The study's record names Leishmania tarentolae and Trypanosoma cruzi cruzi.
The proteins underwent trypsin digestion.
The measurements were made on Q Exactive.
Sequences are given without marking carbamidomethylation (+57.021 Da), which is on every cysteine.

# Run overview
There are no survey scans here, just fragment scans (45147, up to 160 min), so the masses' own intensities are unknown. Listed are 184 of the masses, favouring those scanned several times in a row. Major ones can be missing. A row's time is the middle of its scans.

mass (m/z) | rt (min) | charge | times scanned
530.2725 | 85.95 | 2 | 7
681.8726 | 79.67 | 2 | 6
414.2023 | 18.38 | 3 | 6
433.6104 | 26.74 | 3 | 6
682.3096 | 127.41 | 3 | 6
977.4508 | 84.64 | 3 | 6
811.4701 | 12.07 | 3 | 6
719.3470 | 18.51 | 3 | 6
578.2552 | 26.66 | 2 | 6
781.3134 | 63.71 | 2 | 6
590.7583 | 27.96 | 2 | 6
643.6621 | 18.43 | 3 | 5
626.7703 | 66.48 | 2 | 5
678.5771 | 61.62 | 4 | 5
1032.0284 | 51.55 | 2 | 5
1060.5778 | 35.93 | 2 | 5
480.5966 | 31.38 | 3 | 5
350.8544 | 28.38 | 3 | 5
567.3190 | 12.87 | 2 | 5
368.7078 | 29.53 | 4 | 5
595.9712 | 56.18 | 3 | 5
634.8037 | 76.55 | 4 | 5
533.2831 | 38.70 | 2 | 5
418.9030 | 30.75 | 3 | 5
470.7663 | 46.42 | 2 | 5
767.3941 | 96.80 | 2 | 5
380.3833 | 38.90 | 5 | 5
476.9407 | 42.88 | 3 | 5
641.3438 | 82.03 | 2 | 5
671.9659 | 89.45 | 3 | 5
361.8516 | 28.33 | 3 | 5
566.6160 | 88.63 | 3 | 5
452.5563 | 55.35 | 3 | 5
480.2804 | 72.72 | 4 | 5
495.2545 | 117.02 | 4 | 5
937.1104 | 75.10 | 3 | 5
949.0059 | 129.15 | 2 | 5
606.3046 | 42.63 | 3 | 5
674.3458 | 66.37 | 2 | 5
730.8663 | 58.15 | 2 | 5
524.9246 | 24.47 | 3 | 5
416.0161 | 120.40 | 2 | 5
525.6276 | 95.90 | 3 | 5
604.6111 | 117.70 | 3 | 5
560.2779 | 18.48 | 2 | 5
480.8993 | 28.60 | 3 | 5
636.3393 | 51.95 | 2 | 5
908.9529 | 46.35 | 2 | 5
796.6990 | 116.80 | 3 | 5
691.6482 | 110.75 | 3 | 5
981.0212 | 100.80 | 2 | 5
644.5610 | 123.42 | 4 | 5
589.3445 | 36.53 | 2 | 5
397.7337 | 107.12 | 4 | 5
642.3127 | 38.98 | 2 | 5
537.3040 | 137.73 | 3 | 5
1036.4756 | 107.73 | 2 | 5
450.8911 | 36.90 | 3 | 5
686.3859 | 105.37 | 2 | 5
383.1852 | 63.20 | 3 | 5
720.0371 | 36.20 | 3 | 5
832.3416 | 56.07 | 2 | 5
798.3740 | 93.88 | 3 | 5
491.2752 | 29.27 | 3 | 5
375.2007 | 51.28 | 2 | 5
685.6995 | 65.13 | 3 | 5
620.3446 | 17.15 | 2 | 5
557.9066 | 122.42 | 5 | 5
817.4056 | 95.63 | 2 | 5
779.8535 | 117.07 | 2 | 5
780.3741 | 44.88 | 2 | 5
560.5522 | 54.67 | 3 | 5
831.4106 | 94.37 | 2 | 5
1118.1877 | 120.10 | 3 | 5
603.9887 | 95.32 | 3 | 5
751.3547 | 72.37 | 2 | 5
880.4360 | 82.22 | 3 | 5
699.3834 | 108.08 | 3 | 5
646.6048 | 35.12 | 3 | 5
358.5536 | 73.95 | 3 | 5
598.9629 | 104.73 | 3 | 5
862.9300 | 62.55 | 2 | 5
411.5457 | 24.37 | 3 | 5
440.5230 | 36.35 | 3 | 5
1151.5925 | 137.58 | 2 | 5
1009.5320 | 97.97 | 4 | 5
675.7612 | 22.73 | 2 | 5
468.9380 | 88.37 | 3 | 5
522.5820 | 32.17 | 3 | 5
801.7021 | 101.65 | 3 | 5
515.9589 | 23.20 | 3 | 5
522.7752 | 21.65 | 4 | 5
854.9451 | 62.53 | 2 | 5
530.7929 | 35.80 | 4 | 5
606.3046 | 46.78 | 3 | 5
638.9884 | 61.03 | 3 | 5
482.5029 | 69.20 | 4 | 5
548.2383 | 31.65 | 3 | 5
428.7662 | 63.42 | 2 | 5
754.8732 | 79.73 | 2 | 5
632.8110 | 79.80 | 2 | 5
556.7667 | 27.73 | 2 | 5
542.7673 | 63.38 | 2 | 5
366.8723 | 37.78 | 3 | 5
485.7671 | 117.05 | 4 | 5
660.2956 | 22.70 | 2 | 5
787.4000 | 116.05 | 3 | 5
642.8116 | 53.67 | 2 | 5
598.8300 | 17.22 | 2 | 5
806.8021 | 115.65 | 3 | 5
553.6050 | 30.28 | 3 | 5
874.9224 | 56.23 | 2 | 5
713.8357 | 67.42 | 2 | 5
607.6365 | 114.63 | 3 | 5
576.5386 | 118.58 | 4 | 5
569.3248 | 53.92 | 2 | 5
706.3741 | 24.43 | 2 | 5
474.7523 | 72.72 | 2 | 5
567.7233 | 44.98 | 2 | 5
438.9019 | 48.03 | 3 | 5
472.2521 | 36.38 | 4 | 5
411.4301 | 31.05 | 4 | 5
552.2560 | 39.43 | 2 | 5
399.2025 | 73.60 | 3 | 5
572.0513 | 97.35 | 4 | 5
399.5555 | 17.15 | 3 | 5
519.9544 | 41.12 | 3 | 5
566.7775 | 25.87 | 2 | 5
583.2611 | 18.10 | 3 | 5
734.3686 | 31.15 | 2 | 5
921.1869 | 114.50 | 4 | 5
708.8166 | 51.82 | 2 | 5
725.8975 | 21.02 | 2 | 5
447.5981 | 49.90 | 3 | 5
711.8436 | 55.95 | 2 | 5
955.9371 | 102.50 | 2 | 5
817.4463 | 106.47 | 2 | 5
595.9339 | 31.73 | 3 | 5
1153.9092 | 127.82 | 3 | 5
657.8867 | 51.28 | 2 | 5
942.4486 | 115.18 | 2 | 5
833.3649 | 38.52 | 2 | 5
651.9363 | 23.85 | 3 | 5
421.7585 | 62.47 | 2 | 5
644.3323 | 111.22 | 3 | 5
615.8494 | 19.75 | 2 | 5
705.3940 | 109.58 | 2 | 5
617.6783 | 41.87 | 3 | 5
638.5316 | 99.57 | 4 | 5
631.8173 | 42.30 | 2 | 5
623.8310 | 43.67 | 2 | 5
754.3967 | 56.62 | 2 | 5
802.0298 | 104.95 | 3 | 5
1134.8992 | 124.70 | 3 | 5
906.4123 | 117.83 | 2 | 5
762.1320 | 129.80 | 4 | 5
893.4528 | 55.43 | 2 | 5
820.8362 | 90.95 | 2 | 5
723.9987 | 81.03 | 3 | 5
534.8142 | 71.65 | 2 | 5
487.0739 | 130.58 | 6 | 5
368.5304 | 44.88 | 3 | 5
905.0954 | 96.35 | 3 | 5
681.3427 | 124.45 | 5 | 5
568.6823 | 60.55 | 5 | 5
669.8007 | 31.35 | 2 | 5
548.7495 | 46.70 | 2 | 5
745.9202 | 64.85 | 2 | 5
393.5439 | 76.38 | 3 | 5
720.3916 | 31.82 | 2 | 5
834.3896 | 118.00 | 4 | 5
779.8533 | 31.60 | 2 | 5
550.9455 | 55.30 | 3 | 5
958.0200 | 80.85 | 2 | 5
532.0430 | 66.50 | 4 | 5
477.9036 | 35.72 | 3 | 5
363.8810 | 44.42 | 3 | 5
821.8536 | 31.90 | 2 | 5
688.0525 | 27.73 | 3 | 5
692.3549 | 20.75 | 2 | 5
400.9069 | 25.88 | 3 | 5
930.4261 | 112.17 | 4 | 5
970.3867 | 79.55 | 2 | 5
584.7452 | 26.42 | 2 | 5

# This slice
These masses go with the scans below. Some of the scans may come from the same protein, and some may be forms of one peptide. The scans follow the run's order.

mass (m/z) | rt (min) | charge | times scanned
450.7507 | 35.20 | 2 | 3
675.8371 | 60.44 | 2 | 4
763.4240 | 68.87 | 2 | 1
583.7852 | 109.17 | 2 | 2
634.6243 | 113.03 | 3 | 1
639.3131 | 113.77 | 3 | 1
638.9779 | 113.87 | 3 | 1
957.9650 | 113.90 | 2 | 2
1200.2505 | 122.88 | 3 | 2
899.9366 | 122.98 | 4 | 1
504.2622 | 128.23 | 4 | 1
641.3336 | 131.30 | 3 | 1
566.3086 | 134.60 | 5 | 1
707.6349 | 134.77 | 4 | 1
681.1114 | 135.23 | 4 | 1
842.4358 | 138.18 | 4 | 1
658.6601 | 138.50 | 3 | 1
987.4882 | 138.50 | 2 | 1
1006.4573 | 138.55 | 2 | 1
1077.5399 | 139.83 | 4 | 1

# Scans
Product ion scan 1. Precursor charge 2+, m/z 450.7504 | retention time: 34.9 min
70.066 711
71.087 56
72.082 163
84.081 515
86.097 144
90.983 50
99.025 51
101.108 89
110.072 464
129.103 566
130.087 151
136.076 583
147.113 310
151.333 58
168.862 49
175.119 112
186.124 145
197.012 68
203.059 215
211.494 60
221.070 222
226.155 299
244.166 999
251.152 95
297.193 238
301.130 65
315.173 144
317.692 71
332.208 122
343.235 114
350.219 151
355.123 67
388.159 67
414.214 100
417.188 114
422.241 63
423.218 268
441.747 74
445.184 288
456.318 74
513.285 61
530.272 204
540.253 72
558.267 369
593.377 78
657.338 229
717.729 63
Rank 1: GSYHIVPK
Confidence: very strong
Protein: Uncharacterized protein (C3747_80g50, A0A2V2WNS3, Trypanosoma cruzi)
Identified fragments: 70.07 = immonium P | 72.08 = immonium V | 84.08 = immonium K-NH3 | 86.10 = immonium L/I | 101.11 = immonium K | 110.07 = immonium H | 129.10 = y1-H2O | 130.09 = y1-NH3 | 136.08 = immonium Y | 147.11 = y1 | 226.16 = y2-H2O | 244.17 = y2 | 251.15 = int. HI | 297.19 = y5²⁺ | 301.13 = int. YH | 343.24 = y3 | 350.22 = int. HIV | 388.16 = int. SYH | 414.21 = int. YHI | 417.19 = a4 | 422.24 = y7²⁺ | 441.75 = prec-H2O²⁺ | 445.18 = b4 | 456.32 = y4 | 513.29 = int. YHIV | 530.27 = a5 | 540.25 = b5-H2O | 558.27 = b5 | 593.38 = y5 | 657.34 = b6

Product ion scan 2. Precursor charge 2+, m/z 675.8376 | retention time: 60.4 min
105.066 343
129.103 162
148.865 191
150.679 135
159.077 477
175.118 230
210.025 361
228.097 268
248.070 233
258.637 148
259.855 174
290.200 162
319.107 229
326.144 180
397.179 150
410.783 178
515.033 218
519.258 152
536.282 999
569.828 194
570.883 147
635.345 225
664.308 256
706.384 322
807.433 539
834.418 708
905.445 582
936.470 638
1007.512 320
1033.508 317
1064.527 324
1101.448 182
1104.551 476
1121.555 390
Rank 1: TGAGGAETAVPYTR
Confidence: very strong
Protein: Uncharacterized protein (C3747_80g50, A0A2V2WNS3, Trypanosoma cruzi)
Identified fragments: 159.08 = b2 | 175.12 = y1 | 326.14 = b5-H2O | 397.18 = b6-H2O | 519.26 = y4-NH3 | 536.28 = y4 | 635.35 = y5 | 706.38 = y6 | 807.43 = y7 | 936.47 = y8 | 1007.51 = y9 | 1064.53 = y10 | 1121.56 = y11

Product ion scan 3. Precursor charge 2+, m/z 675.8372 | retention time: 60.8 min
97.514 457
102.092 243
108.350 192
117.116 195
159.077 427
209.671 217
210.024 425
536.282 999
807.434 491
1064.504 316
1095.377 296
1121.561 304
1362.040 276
Same precursor as scan 2 and at about the same time. Recurring here: scan 2's b2, y4, y7 and y11.
Rank 1: TGAGGAETAVPYTR
Confidence: strong
Protein: Uncharacterized protein (C3747_80g50, A0A2V2WNS3, Trypanosoma cruzi)
Identified fragments: 159.08 = b2 | 536.28 = y4 | 807.43 = y7 | 1121.56 = y11

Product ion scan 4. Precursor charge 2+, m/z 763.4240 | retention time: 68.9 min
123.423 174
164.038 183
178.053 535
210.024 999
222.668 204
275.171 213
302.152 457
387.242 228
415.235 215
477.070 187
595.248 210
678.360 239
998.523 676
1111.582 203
Rank 1: IGMLIHDETIKGAK
Confidence: weak
Close rivals: IGMLLHDETIKGAK (weak)
The sequence fits with Ile and with Leu.
Protein: Uncharacterized protein (C3747_80g50, A0A2V2WNS3, Trypanosoma cruzi)
Identified fragments for the leading candidate: 275.17 = y3 | 302.15 = b3 | 387.24 = a4 | 415.24 = b4 | 998.52 = y9

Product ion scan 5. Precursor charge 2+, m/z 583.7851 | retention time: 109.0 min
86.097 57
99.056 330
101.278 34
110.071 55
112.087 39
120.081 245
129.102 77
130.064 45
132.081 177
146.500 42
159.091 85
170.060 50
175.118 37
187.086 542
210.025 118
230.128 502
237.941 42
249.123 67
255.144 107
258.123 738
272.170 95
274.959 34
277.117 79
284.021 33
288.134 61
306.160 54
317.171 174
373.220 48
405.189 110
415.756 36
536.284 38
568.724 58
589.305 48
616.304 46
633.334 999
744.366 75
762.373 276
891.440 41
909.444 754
Rank 1: AWFEPYTPR
Confidence: very strong
Protein: Uncharacterized protein (C3747_80g50, A0A2V2WNS3, Trypanosoma cruzi)
Identified fragments: 112.09 = immonium R-NH3 | 120.08 = immonium F | 159.09 = immonium W | 175.12 = y1 | 230.13 = a2 | 249.12 = int. FE-CO | 255.14 = y2-NH3 | 258.12 = b2 | 272.17 = y2 | 277.12 = int. FE | 317.17 = y5²⁺ | 373.22 = y3 | 405.19 = b3 | 536.28 = y4 | 616.30 = y5-NH3 | 633.33 = y5 | 744.37 = y6-H2O | 762.37 = y6 | 891.44 = y7-H2O | 909.44 = y7

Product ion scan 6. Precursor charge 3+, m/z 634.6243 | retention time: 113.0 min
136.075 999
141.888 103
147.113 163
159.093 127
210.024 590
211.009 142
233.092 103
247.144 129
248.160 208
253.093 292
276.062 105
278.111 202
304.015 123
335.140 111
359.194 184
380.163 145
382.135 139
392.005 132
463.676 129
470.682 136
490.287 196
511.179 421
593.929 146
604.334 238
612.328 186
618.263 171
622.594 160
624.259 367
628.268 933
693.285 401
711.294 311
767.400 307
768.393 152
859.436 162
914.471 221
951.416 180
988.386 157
Rank 1: DHEELSYNFYNLETK
Confidence: very strong
Protein: Uncharacterized protein (C3747_80g50, A0A2V2WNS3, Trypanosoma cruzi)
Identified fragments: 136.08 = immonium Y | 147.11 = y1 | 248.16 = y2 | 253.09 = b2 | 278.11 = int. YN | 359.19 = y3-H2O | 382.14 = b3 | 490.29 = y4 | 511.18 = b4 | 604.33 = y5 | 624.26 = b5 | 693.29 = b6-H2O | 711.29 = b6 | 767.40 = y6 | 914.47 = y7

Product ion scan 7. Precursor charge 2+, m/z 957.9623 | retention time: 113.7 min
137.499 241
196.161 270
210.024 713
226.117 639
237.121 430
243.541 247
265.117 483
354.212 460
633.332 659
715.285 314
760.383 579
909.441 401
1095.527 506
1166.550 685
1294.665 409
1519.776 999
Rank 1: TYMPQKAWFEPYTPR
Confidence: very strong
Protein: Uncharacterized protein (C3747_80g50, A0A2V2WNS3, Trypanosoma cruzi)
Identified fragments: 226.12 = int. PQ | 237.12 = a2 | 265.12 = b2 | 354.21 = int. PQK | 633.33 = y5 | 760.38 = y12²⁺ | 909.44 = y7 | 1095.53 = y8 | 1166.55 = y9 | 1294.67 = y10 | 1519.78 = y12

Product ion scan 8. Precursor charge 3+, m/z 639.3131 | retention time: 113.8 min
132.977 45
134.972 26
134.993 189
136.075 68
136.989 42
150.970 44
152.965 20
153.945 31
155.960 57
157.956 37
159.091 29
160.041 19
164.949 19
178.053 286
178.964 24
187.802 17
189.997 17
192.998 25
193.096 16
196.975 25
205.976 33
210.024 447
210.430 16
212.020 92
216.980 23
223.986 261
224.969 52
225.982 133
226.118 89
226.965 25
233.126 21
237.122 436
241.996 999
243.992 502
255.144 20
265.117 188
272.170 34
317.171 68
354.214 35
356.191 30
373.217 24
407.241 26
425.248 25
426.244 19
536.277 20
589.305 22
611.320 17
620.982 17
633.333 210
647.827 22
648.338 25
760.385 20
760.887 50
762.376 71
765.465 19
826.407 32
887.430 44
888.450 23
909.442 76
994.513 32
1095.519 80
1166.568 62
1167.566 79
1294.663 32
Rank 1: TYMPQKAWFEPYTPR isolated at M+1
Confidence: very strong
Protein: Uncharacterized protein (C3747_80g50, A0A2V2WNS3, Trypanosoma cruzi)
Identified fragments: 136.08 = immonium Y | 159.09 = immonium W | 237.12 = a2 | 255.14 = y2-NH3 | 265.12 = b2 | 272.17 = y2 | 317.17 = y5²⁺ | 354.21 = int. PQK | 356.19 = y3-NH3 | 373.22 = y3 | 425.25 = int. PQKA | 536.28 = y4 | 633.33 = y5 | 647.83 = y10²⁺ | 760.39 = y12²⁺ | 760.89 = y12²⁺ M+1 | 762.38 = y6 | 909.44 = y7 | 1095.52 = y8 | 1166.57 = y9 | 1167.57 = y9 M+1 | 1294.66 = y10

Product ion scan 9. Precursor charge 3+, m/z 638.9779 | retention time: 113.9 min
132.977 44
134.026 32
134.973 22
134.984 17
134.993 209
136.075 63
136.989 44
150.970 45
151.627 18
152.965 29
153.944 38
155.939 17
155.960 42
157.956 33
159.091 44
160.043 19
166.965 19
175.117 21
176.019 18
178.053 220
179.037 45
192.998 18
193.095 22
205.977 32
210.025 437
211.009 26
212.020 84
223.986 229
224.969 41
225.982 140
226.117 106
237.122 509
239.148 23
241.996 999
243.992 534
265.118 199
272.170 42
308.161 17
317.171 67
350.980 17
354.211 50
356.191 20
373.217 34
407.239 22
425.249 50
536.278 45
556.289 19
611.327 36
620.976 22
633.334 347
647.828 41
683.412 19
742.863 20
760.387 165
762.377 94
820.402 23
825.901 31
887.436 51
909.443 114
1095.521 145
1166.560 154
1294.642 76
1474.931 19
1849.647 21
The same neutral mass as scan 7, in a different charge state and at about the same time. Recurring here: scan 7's b2, y5, y7, y8, y9, y10 and y12²⁺.
Rank 1: TYMPQKAWFEPYTPR
Confidence: very strong
Protein: Uncharacterized protein (C3747_80g50, A0A2V2WNS3, Trypanosoma cruzi)
Identified fragments: 136.08 = immonium Y | 159.09 = immonium W | 175.12 = y1 | 237.12 = a2 | 265.12 = b2 | 272.17 = y2 | 308.16 = y5-H2O²⁺ | 317.17 = y5²⁺ | 354.21 = int. PQK | 356.19 = y3-NH3 | 373.22 = y3 | 425.25 = int. PQKA | 536.28 = y4 | 611.33 = int. PQKAW | 633.33 = y5 | 647.83 = y10²⁺ | 760.39 = y12²⁺ | 762.38 = y6 | 820.40 = b7 | 825.90 = y13²⁺ | 909.44 = y7 | 1095.52 = y8 | 1166.56 = y9 | 1294.64 = y10

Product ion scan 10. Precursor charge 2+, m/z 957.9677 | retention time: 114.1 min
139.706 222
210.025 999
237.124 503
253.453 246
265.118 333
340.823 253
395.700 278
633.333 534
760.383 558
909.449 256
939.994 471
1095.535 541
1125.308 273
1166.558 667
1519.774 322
The same neutral mass as scan 9, in a different charge state and at about the same time. The peaks in common include that scan's b2, y5, y7, y8, y9 and y12²⁺.
Rank 1: TYMPQKAWFEPYTPR
Confidence: strong
Protein: Uncharacterized protein (C3747_80g50, A0A2V2WNS3, Trypanosoma cruzi)
Identified fragments: 237.12 = a2 | 265.12 = b2 | 633.33 = y5 | 760.38 = y12²⁺ | 909.45 = y7 | 1095.54 = y8 | 1166.56 = y9 | 1519.77 = y12

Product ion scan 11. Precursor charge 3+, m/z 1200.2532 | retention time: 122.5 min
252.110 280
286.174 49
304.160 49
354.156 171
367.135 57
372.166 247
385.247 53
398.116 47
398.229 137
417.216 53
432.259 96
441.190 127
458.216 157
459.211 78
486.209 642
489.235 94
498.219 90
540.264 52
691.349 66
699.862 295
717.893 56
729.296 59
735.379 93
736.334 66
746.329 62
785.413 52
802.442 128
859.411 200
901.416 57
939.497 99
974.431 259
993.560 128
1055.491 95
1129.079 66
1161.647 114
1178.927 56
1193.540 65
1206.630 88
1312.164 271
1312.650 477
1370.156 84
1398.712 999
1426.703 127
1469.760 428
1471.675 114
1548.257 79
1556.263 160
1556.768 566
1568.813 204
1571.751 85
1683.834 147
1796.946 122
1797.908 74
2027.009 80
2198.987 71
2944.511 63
Rank 1: FSHNPYIDPDGVEVTELDVAPFNTHEQIKER isolated at M+2
Confidence: very strong
Protein: Uncharacterized protein (C3747_80g50, A0A2V2WNS3, Trypanosoma cruzi)
Identified fragments: 252.11 = int. HN | 304.16 = y2 | 354.16 = b3-H2O | 372.17 = b3 | 432.26 = y3 | 458.22 = a4 | 459.21 = int. EVTE | 486.21 = b4 | 489.24 = int. PYID | 498.22 = int. PDGVE | 691.35 = y11-NH3²⁺ | 699.86 = y11²⁺ | 729.30 = b6-NH3 | 735.38 = y12²⁺ | 736.33 = b13²⁺ | 746.33 = b6 | 785.41 = y6-NH3 | 802.44 = y6 | 859.41 = b7 | 939.50 = y7 | 974.43 = b8 | 1055.49 = b19-H2O²⁺ | 1312.16 = y23²⁺ | 1398.71 = y11 | 1469.76 = y12 | 1471.68 = b13 | 1556.26 = y27²⁺ | 1556.77 = y27²⁺ M+1 | 1568.81 = y13 | 1683.83 = y14 | 1796.95 = y15 | 2027.01 = y17 | 2198.99 = b20

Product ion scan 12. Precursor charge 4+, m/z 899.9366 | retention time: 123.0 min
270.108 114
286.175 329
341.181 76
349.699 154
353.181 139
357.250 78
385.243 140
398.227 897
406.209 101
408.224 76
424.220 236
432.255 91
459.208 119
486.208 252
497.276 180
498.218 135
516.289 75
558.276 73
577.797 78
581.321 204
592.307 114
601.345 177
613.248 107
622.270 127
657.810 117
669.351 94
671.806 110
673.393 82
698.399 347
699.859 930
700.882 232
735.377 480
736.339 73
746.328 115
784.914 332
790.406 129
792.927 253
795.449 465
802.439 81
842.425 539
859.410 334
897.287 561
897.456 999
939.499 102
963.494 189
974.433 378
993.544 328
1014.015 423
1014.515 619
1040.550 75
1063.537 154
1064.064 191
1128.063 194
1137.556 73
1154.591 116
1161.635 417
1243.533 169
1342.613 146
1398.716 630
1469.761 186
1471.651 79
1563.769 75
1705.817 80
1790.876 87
Rank 1: FSHNPYIDPDGVEVTELDVAPFNTHEQIKER
Confidence: very strong
Protein: Uncharacterized protein (C3747_80g50, A0A2V2WNS3, Trypanosoma cruzi)
Identified fragments: 270.11 = int. PDG | 432.26 = y3 | 459.21 = int. EVTE | 486.21 = b4 | 498.22 = int. PDGVE | 577.80 = y9²⁺ | 622.27 = b11²⁺ | 671.81 = b12²⁺ | 673.39 = y5 | 699.86 = y11²⁺ | 735.38 = y12²⁺ | 736.34 = b13²⁺ | 746.33 = b6 | 784.91 = y13²⁺ | 802.44 = y6 | 842.43 = y14²⁺ | 859.41 = b7 | 939.50 = y7 | 963.49 = y16²⁺ | 974.43 = b8 | 1014.02 = y17²⁺ | 1014.52 = y17²⁺ M+1 | 1040.55 = y8 | 1063.54 = y18²⁺ | 1128.06 = y19²⁺ | 1137.56 = y9-NH3 | 1154.59 = y9 | 1243.53 = b11 | 1342.61 = b12 | 1398.72 = y11 | 1469.76 = y12 | 1471.65 = b13

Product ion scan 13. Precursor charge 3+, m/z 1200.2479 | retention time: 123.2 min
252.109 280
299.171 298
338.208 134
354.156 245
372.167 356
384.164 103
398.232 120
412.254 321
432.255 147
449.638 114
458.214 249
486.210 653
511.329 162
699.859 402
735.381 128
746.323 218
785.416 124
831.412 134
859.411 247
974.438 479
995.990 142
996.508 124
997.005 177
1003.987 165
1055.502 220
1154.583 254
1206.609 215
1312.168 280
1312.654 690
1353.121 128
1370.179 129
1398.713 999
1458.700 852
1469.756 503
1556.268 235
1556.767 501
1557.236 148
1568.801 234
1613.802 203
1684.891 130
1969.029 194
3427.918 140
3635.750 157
Rank 1: FSHNPYIDPDGVEVTELDVAPFNTHEQIKER isolated at M+2
Confidence: strong
Protein: Uncharacterized protein (C3747_80g50, A0A2V2WNS3, Trypanosoma cruzi)
Identified fragments: 252.11 = int. HN | 354.16 = b3-H2O | 372.17 = b3 | 432.26 = y3 | 458.21 = a4 | 486.21 = b4 | 699.86 = y11²⁺ | 735.38 = y12²⁺ | 746.32 = b6 | 785.42 = y6-NH3 | 831.41 = a7 | 859.41 = b7 | 974.44 = b8 | 1055.50 = b19-H2O²⁺ | 1154.58 = y9 | 1312.17 = y23²⁺ | 1398.71 = y11 | 1469.76 = y12 | 1556.27 = y27²⁺ | 1556.77 = y27²⁺ M+1 | 1568.80 = y13

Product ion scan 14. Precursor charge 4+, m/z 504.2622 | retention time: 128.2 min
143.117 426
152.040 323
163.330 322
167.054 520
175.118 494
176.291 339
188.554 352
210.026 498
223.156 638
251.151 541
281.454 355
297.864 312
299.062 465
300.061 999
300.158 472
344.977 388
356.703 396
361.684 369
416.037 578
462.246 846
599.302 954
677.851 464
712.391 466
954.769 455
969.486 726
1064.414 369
Rank 1: HLYNKEFLDAALHWTR
Confidence: strong
Protein: Uncharacterized protein (C3747_80g50, A0A2V2WNS3, Trypanosoma cruzi)
Identified fragments: 175.12 = y1 | 223.16 = a2 | 251.15 = b2 | 300.16 = y4²⁺ | 356.70 = y5²⁺ | 462.25 = y3 | 599.30 = y4 | 712.39 = y5 | 969.49 = y8

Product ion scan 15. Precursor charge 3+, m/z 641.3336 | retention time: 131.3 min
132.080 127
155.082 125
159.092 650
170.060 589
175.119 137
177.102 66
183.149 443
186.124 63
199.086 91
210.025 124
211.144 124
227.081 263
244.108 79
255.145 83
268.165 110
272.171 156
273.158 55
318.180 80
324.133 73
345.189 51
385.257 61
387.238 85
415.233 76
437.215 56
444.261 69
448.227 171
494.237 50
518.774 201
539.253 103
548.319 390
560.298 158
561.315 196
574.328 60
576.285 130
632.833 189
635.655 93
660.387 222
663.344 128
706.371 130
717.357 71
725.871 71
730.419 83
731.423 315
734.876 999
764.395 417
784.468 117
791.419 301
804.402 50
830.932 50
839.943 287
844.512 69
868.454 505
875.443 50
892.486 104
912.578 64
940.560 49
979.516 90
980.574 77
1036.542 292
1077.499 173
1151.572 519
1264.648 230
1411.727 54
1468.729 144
Rank 1: WGPIGFIDGSKTDYLPR
Confidence: very strong
Protein: Uncharacterized protein (C3747_80g50, A0A2V2WNS3, Trypanosoma cruzi)
Identified fragments: 155.08 = int. GP | 159.09 = immonium W | 175.12 = y1 | 183.15 = int. PI-CO | 211.14 = int. PI | 244.11 = b2 | 255.15 = y2-NH3 | 268.17 = int. GPI | 272.17 = y2 | 318.18 = int. IGF | 385.26 = y3 | 415.23 = int. PIGF | 518.77 = y9²⁺ | 548.32 = y4 | 560.30 = y15³⁺ | 576.29 = y10²⁺ | 632.83 = y11²⁺ | 635.66 = prec-NH3³⁺ | 663.34 = y5 | 706.37 = y12²⁺ | 725.87 = y13-H2O²⁺ | 734.88 = y13²⁺ | 764.40 = y6 | 791.42 = y14²⁺ | 830.93 = y15-H2O²⁺ | 839.94 = y15²⁺ | 868.45 = y16²⁺ | 892.49 = y7 | 979.52 = y8 | 1036.54 = y9 | 1151.57 = y10 | 1264.65 = y11 | 1411.73 = y12 | 1468.73 = y13
Probably mixed in: FGRENLSASDLAVLWSR (3+, m/z 641.00): 448.23 = y3 | 561.32 = y4 | 660.39 = y5 | 731.42 = y6 | 804.40 = b7 | 875.44 = b8 | 1077.50 = b10

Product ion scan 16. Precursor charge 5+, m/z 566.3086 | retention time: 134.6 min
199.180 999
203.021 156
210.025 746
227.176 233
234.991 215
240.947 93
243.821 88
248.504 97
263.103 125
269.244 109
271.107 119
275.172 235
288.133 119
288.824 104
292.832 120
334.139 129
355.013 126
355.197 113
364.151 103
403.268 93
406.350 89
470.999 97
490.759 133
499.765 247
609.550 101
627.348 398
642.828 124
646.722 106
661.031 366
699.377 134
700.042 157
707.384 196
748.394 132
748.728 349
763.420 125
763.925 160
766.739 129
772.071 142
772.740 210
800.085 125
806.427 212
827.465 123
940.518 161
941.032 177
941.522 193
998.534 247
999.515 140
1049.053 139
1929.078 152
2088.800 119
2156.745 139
Rank 1: LIWTAFDTPEKIGMLIHDETIKGAK
Confidence: weak
Close rivals: LIWTAFDTPEKIGMLLHDETIKGAK (weak)
The sequence fits with Ile and with Leu.
Protein: Uncharacterized protein (C3747_80g50, A0A2V2WNS3, Trypanosoma cruzi)
Identified fragments for the leading candidate: 199.18 = a2 | 227.18 = b2 | 263.10 = int. FD | 275.17 = y3 | 288.13 = int. WT | 334.14 = int. AFD | 355.20 = int. PEK | 364.15 = int. FDT | 403.27 = y4 | 490.76 = y9-H2O²⁺ | 499.77 = y9²⁺ | 627.35 = y17³⁺ | 642.83 = b11-H2O²⁺ | 661.03 = y18³⁺ | 699.38 = y19³⁺ | 748.39 = y20³⁺ | 748.73 = y20³⁺ M+1 | 763.42 = y14²⁺ | 763.93 = y14²⁺ M+1 | 772.07 = y21³⁺ | 827.47 = y15²⁺ | 940.52 = y17²⁺ | 998.53 = y9

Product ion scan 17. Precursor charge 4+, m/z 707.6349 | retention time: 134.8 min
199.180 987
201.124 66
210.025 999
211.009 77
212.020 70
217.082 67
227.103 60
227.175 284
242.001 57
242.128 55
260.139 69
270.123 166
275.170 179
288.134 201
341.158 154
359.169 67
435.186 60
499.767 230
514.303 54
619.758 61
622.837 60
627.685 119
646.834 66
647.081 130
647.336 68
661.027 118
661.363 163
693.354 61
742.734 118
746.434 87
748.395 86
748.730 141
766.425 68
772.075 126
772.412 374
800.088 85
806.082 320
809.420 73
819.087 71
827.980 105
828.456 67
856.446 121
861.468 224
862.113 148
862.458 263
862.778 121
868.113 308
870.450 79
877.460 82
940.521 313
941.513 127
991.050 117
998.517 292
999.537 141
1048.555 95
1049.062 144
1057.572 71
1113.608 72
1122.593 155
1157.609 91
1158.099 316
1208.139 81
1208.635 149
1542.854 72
Rank 1: LIWTAFDTPEKIGMLIHDETIKGAK
Confidence: weak
Close rivals: LIWTAFDTPEKIGMLLHDETIKGAK (weak)
The sequence fits with Ile and with Leu.
Protein: Uncharacterized protein (C3747_80g50, A0A2V2WNS3, Trypanosoma cruzi)
Identified fragments for the leading candidate: 199.18 = a2 | 201.12 = y2-NH3 | 227.18 = b2 | 275.17 = y3 | 341.16 = int. WTA-H2O | 359.17 = int. WTA | 435.19 = int. TAFD | 499.77 = y9²⁺ | 514.30 = b4 | 661.03 = y18³⁺ | 661.36 = y18³⁺ M+1 | 746.43 = y7 | 748.40 = y20³⁺ | 748.73 = y20³⁺ M+1 | 772.08 = y21³⁺ | 861.47 = y8 | 940.52 = y17²⁺ | 991.05 = y18²⁺ | 998.52 = y9 | 1048.56 = y19²⁺ | 1049.06 = y19²⁺ M+1 | 1157.61 = y21²⁺ | 1208.14 = y22²⁺ | 1208.64 = y22²⁺ M+1

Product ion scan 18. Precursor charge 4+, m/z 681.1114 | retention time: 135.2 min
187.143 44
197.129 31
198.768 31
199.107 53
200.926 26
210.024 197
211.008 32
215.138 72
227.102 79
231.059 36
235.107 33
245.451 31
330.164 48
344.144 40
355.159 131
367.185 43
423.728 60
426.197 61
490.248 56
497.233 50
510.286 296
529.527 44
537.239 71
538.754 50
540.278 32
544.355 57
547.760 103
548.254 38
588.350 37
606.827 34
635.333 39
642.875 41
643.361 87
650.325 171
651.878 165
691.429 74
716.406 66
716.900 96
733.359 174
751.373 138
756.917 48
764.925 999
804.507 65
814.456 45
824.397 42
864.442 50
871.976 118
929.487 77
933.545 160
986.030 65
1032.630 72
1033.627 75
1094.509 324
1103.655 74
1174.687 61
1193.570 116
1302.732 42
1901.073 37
Rank 1: SPSHGALTLDDVPEQAAVELFRQLK
Confidence: very strong
Protein: Uncharacterized protein (C3747_80g50, A0A2V2WNS3, Trypanosoma cruzi)
Identified fragments: 187.14 = int. LT-CO | 197.13 = int. VP | 199.11 = int. PE-CO | 215.14 = int. LT | 227.10 = int. PE | 231.06 = int. DD | 330.16 = int. TLD | 344.14 = int. LDD | 355.16 = int. PEQ | 367.19 = b8-H2O²⁺ | 423.73 = b9-H2O²⁺ | 426.20 = int. PEQA | 490.25 = b10²⁺ | 497.23 = int. PEQAA | 510.29 = y13³⁺ | 537.24 = b6 | 538.75 = b11-H2O²⁺ | 544.36 = y4 | 547.76 = b11²⁺ | 642.88 = y11-H2O²⁺ | 643.36 = y11-NH3²⁺ | 650.33 = b7 | 651.88 = y11²⁺ | 691.43 = y5 | 716.41 = y12²⁺ | 733.36 = b8-H2O | 751.37 = b8 | 764.93 = y13²⁺ | 804.51 = y6 | 814.46 = y14²⁺ | 864.44 = b9 | 871.98 = y15²⁺ | 929.49 = y16²⁺ | 933.55 = y7 | 986.03 = y17²⁺ | 1032.63 = y8 | 1033.63 = y8 M+1 | 1094.51 = b11 | 1103.66 = y9 | 1174.69 = y10 | 1193.57 = b12 | 1302.73 = y11

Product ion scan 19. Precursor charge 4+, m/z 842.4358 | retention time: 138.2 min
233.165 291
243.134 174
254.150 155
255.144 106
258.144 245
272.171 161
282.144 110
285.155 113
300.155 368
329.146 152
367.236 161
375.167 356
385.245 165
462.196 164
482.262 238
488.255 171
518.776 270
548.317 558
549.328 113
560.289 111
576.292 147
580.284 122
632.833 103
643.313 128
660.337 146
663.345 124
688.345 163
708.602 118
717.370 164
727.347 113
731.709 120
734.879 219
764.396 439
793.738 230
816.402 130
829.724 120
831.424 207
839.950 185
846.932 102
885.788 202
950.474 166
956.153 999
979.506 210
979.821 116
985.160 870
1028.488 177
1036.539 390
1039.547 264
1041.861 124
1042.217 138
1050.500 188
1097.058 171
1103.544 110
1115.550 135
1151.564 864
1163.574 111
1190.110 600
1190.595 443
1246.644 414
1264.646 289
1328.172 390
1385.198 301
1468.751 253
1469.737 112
Rank 1: ELGLSPNYIWDRWGPIGFIDGSKTDYLPR isolated at M+1
Confidence: strong
Protein: Uncharacterized protein (C3747_80g50, A0A2V2WNS3, Trypanosoma cruzi)
Identified fragments: 243.13 = b2 | 255.14 = y2-NH3 | 258.14 = int. GLS | 272.17 = y2 | 282.14 = b3-H2O | 300.16 = b3 | 375.17 = int. PNY | 462.20 = int. SPNY | 482.26 = b5-H2O | 518.78 = y9²⁺ | 548.32 = y4 | 560.29 = y15³⁺ | 576.29 = y10²⁺ | 632.83 = y11²⁺ | 663.35 = y5 | 731.71 = y19³⁺ | 734.88 = y13²⁺ | 764.40 = y6 | 793.74 = y20³⁺ | 831.42 = y21³⁺ | 839.95 = y15²⁺ | 885.79 = y22³⁺ | 956.15 = y24³⁺ | 979.51 = y8 | 985.16 = y25³⁺ | 1036.54 = y9 | 1039.55 = y18²⁺ | 1041.86 = y27³⁺ | 1097.06 = y19²⁺ | 1151.56 = y10 | 1190.11 = y20²⁺ | 1246.64 = y21²⁺ | 1264.65 = y11 | 1328.17 = y22²⁺ | 1385.20 = y23²⁺ | 1468.75 = y13

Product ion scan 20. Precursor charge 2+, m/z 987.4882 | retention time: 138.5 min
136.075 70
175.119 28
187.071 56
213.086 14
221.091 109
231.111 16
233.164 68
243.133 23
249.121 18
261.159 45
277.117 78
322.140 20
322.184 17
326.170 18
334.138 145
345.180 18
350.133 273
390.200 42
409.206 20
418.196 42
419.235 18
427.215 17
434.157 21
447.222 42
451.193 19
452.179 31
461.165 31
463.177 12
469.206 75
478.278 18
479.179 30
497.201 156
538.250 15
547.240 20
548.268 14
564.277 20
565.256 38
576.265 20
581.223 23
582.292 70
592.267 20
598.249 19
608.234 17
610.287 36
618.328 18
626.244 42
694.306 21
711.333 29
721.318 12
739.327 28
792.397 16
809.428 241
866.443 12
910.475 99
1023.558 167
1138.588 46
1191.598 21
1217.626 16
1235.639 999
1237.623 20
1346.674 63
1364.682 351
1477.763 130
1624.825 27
Rank 1: YGEFIEPDLTPFSGVFR
Confidence: very strong
Protein: Uncharacterized protein (C3747_80g50, A0A2V2WNS3, Trypanosoma cruzi)
Identified fragments: 136.08 = immonium Y | 175.12 = y1 | 187.07 = int. GE | 213.09 = int. PD | 221.09 = b2 | 233.16 = int. FI-CO | 243.13 = int. IE | 249.12 = int. EF-CO | 261.16 = int. FI | 277.12 = int. EF | 322.14 = a3 | 322.18 = y2 | 326.17 = int. PDL | 334.14 = int. GEF | 350.13 = b3 | 390.20 = int. EFI | 427.22 = int. PDLT | 447.22 = int. GEFI | 469.21 = a4 | 478.28 = y4 | 497.20 = b4 | 582.29 = a5 | 610.29 = b5 | 618.33 = y11²⁺ | 711.33 = a6 | 721.32 = b6-H2O | 739.33 = b6 | 792.40 = y7-NH3 | 809.43 = y7 | 910.48 = y8 | 1023.56 = y9 | 1138.59 = y10 | 1217.63 = y11-H2O | 1235.64 = y11 | 1346.67 = y12-H2O | 1364.68 = y12 | 1477.76 = y13 | 1624.83 = y14

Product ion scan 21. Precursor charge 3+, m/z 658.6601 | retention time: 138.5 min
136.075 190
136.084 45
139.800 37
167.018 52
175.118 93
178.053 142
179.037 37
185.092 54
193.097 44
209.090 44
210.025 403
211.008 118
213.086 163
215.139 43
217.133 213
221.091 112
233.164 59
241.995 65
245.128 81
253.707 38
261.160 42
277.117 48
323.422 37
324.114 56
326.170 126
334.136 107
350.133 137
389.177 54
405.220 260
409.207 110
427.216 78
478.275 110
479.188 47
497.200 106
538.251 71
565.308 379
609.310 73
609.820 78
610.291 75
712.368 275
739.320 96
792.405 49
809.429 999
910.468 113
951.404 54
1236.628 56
Same neutral mass as scan 20, in a different charge state and at about the same time. Shared peaks include scan 20's b3, b4, b5, b6, y1, y4, y7 and y8.
Rank 1: YGEFIEPDLTPFSGVFR
Confidence: very strong
Protein: Uncharacterized protein (C3747_80g50, A0A2V2WNS3, Trypanosoma cruzi)
Identified fragments: 136.08 = immonium Y | 175.12 = y1 | 185.09 = int. PD-CO | 193.10 = a2 | 213.09 = int. PD | 215.14 = int. LT | 217.13 = int. PF-CO | 221.09 = b2 | 233.16 = int. FI-CO | 245.13 = int. PF | 261.16 = int. FI | 277.12 = int. EF | 326.17 = int. PDL | 334.14 = int. GEF | 350.13 = b3 | 389.18 = int. PFSG | 405.22 = y7²⁺ | 427.22 = int. PDLT | 478.28 = y4 | 479.19 = b4-H2O | 497.20 = b4 | 565.31 = y5 | 609.31 = y11-H2O²⁺ | 610.29 = b5 | 712.37 = y6 | 739.32 = b6 | 792.41 = y7-NH3 | 809.43 = y7 | 910.47 = y8 | 951.40 = b8

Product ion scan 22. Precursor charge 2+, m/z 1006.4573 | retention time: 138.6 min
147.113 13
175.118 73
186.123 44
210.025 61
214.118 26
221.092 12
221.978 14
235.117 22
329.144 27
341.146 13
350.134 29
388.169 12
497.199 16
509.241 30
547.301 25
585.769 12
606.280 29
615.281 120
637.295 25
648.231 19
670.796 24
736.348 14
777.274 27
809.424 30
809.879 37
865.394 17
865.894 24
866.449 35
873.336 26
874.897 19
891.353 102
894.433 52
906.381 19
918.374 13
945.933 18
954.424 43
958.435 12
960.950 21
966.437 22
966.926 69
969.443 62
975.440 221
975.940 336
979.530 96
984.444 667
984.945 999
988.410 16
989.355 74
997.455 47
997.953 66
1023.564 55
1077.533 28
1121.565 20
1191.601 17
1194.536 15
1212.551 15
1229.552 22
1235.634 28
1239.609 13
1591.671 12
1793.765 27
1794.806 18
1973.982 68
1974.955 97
Rank 1: YGEFIEPDLTPFSGVFR, carrying a calcium ion in place of two protons (+37.947 Da) at an undetermined site
Confidence: weak
Protein: Uncharacterized protein (C3747_80g50, A0A2V2WNS3, Trypanosoma cruzi), if the peptide is right
Identified fragments: 175.12 = y1 | 221.09 = b2 | 350.13 = b3 | 497.20 = b4 | 547.30 = y5-H2O | 777.27 = b6 | 809.42 = y7 | 989.36 = b8 | 997.46 = prec-H2O²⁺ | 997.95 = prec-NH3²⁺ | 1023.56 = y9 | 1121.57 = y10-NH3 | 1235.63 = y11 | 1591.67 = b14

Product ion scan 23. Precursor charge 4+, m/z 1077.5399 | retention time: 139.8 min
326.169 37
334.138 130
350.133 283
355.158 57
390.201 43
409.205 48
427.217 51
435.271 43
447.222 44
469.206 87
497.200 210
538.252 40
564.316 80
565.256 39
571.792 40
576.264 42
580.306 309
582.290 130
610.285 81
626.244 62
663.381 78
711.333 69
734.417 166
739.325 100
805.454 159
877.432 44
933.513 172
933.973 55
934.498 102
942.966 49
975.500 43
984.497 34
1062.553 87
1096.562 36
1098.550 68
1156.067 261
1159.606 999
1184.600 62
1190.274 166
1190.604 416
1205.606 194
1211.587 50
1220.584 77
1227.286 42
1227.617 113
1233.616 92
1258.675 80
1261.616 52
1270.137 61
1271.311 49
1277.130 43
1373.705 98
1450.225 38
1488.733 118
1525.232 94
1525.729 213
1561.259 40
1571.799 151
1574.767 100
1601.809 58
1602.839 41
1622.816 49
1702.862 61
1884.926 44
Compared with scan 20, this peptide measures about 2333.17 Da heavier. Recurring here: that scan's b3, b4, b5 and b6.
Rank 1: YGEFIEPDLTPFSGVFRSPSHGALTLDDVPEQAAVELFR
Confidence: strong
Protein: Uncharacterized protein (C3747_80g50, A0A2V2WNS3, Trypanosoma cruzi)
Identified fragments: 326.17 = int. PDL | 334.14 = int. GEF | 350.13 = b3 | 355.16 = int. PEQ | 390.20 = int. EFI | 427.22 = int. PDLT | 435.27 = y3 | 447.22 = int. GEFI | 469.21 = a4 | 497.20 = b4 | 564.32 = y4 | 571.79 = y10-NH3²⁺ | 580.31 = y10²⁺ | 582.29 = a5 | 610.29 = b5 | 663.38 = y5 | 711.33 = a6 | 734.42 = y6 | 739.33 = b6 | 805.45 = y7 | 933.51 = y8 | 1062.55 = y9 | 1159.61 = y10 | 1190.27 = y33³⁺ | 1190.60 = y33³⁺ M+1 | 1258.68 = y11 | 1373.71 = y12 | 1488.73 = y13 | 1525.23 = b28²⁺ | 1525.73 = b28²⁺ M+1 | 1571.80 = y29²⁺ | 1574.77 = b29²⁺ | 1601.81 = y14 | 1702.86 = y15

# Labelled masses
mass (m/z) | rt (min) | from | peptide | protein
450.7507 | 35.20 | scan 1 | GSYHIVPK | Uncharacterized protein (A0A2V2WNS3)
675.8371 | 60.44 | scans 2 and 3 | TGAGGAETAVPYTR | Uncharacterized protein (A0A2V2WNS3)
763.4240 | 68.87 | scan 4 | IGMLIHDETIKGAK (I or L uncertain) | Uncharacterized protein (A0A2V2WNS3)
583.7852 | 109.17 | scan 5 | AWFEPYTPR | Uncharacterized protein (A0A2V2WNS3)
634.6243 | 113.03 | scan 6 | DHEELSYNFYNLETK | Uncharacterized protein (A0A2V2WNS3)
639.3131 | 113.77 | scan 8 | TYMPQKAWFEPYTPR isolated at M+1 | Uncharacterized protein (A0A2V2WNS3)
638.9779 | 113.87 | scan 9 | TYMPQKAWFEPYTPR | Uncharacterized protein (A0A2V2WNS3)
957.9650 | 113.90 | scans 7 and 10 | TYMPQKAWFEPYTPR | Uncharacterized protein (A0A2V2WNS3)
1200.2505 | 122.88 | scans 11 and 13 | FSHNPYIDPDGVEVTELDVAPFNTHEQIKER isolated at M+2 | Uncharacterized protein (A0A2V2WNS3)
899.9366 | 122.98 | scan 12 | FSHNPYIDPDGVEVTELDVAPFNTHEQIKER | Uncharacterized protein (A0A2V2WNS3)
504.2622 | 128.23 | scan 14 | HLYNKEFLDAALHWTR | Uncharacterized protein (A0A2V2WNS3)
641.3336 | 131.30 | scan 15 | WGPIGFIDGSKTDYLPR | Uncharacterized protein (A0A2V2WNS3)
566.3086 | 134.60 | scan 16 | LIWTAFDTPEKIGMLIHDETIKGAK (I or L uncertain) | Uncharacterized protein (A0A2V2WNS3)
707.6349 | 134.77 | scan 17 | LIWTAFDTPEKIGMLIHDETIKGAK (I or L uncertain) | Uncharacterized protein (A0A2V2WNS3)
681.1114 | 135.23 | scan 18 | SPSHGALTLDDVPEQAAVELFRQLK | Uncharacterized protein (A0A2V2WNS3)
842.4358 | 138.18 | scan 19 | ELGLSPNYIWDRWGPIGFIDGSKTDYLPR isolated at M+1 | Uncharacterized protein (A0A2V2WNS3)
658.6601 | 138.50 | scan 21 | YGEFIEPDLTPFSGVFR | Uncharacterized protein (A0A2V2WNS3)
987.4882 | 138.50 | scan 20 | YGEFIEPDLTPFSGVFR | Uncharacterized protein (A0A2V2WNS3)
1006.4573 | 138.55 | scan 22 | YGEFIEPDLTPFSGVFR, carrying a calcium ion in place of two protons (+37.947 Da) at an undetermined site (only a guess) | Uncharacterized protein (A0A2V2WNS3), if the peptide is right
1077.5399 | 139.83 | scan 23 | YGEFIEPDLTPFSGVFRSPSHGALTLDDVPEQAAVELFR | Uncharacterized protein (A0A2V2WNS3)

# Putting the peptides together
- Scans 1, 2, 3, 4, 5, 6, 7, 8, 9, 10, 11, 12, 13, 14, 15, 16, 17, 18, 19, 20, 21 and 23: 14 peptides of Uncharacterized protein (C3747_80g50, A0A2V2WNS3, Trypanosoma cruzi). These scans cover residues 9-30, 55-69, 74-129 and 185-286 of its 539 residues. Scan 22 may belong here too.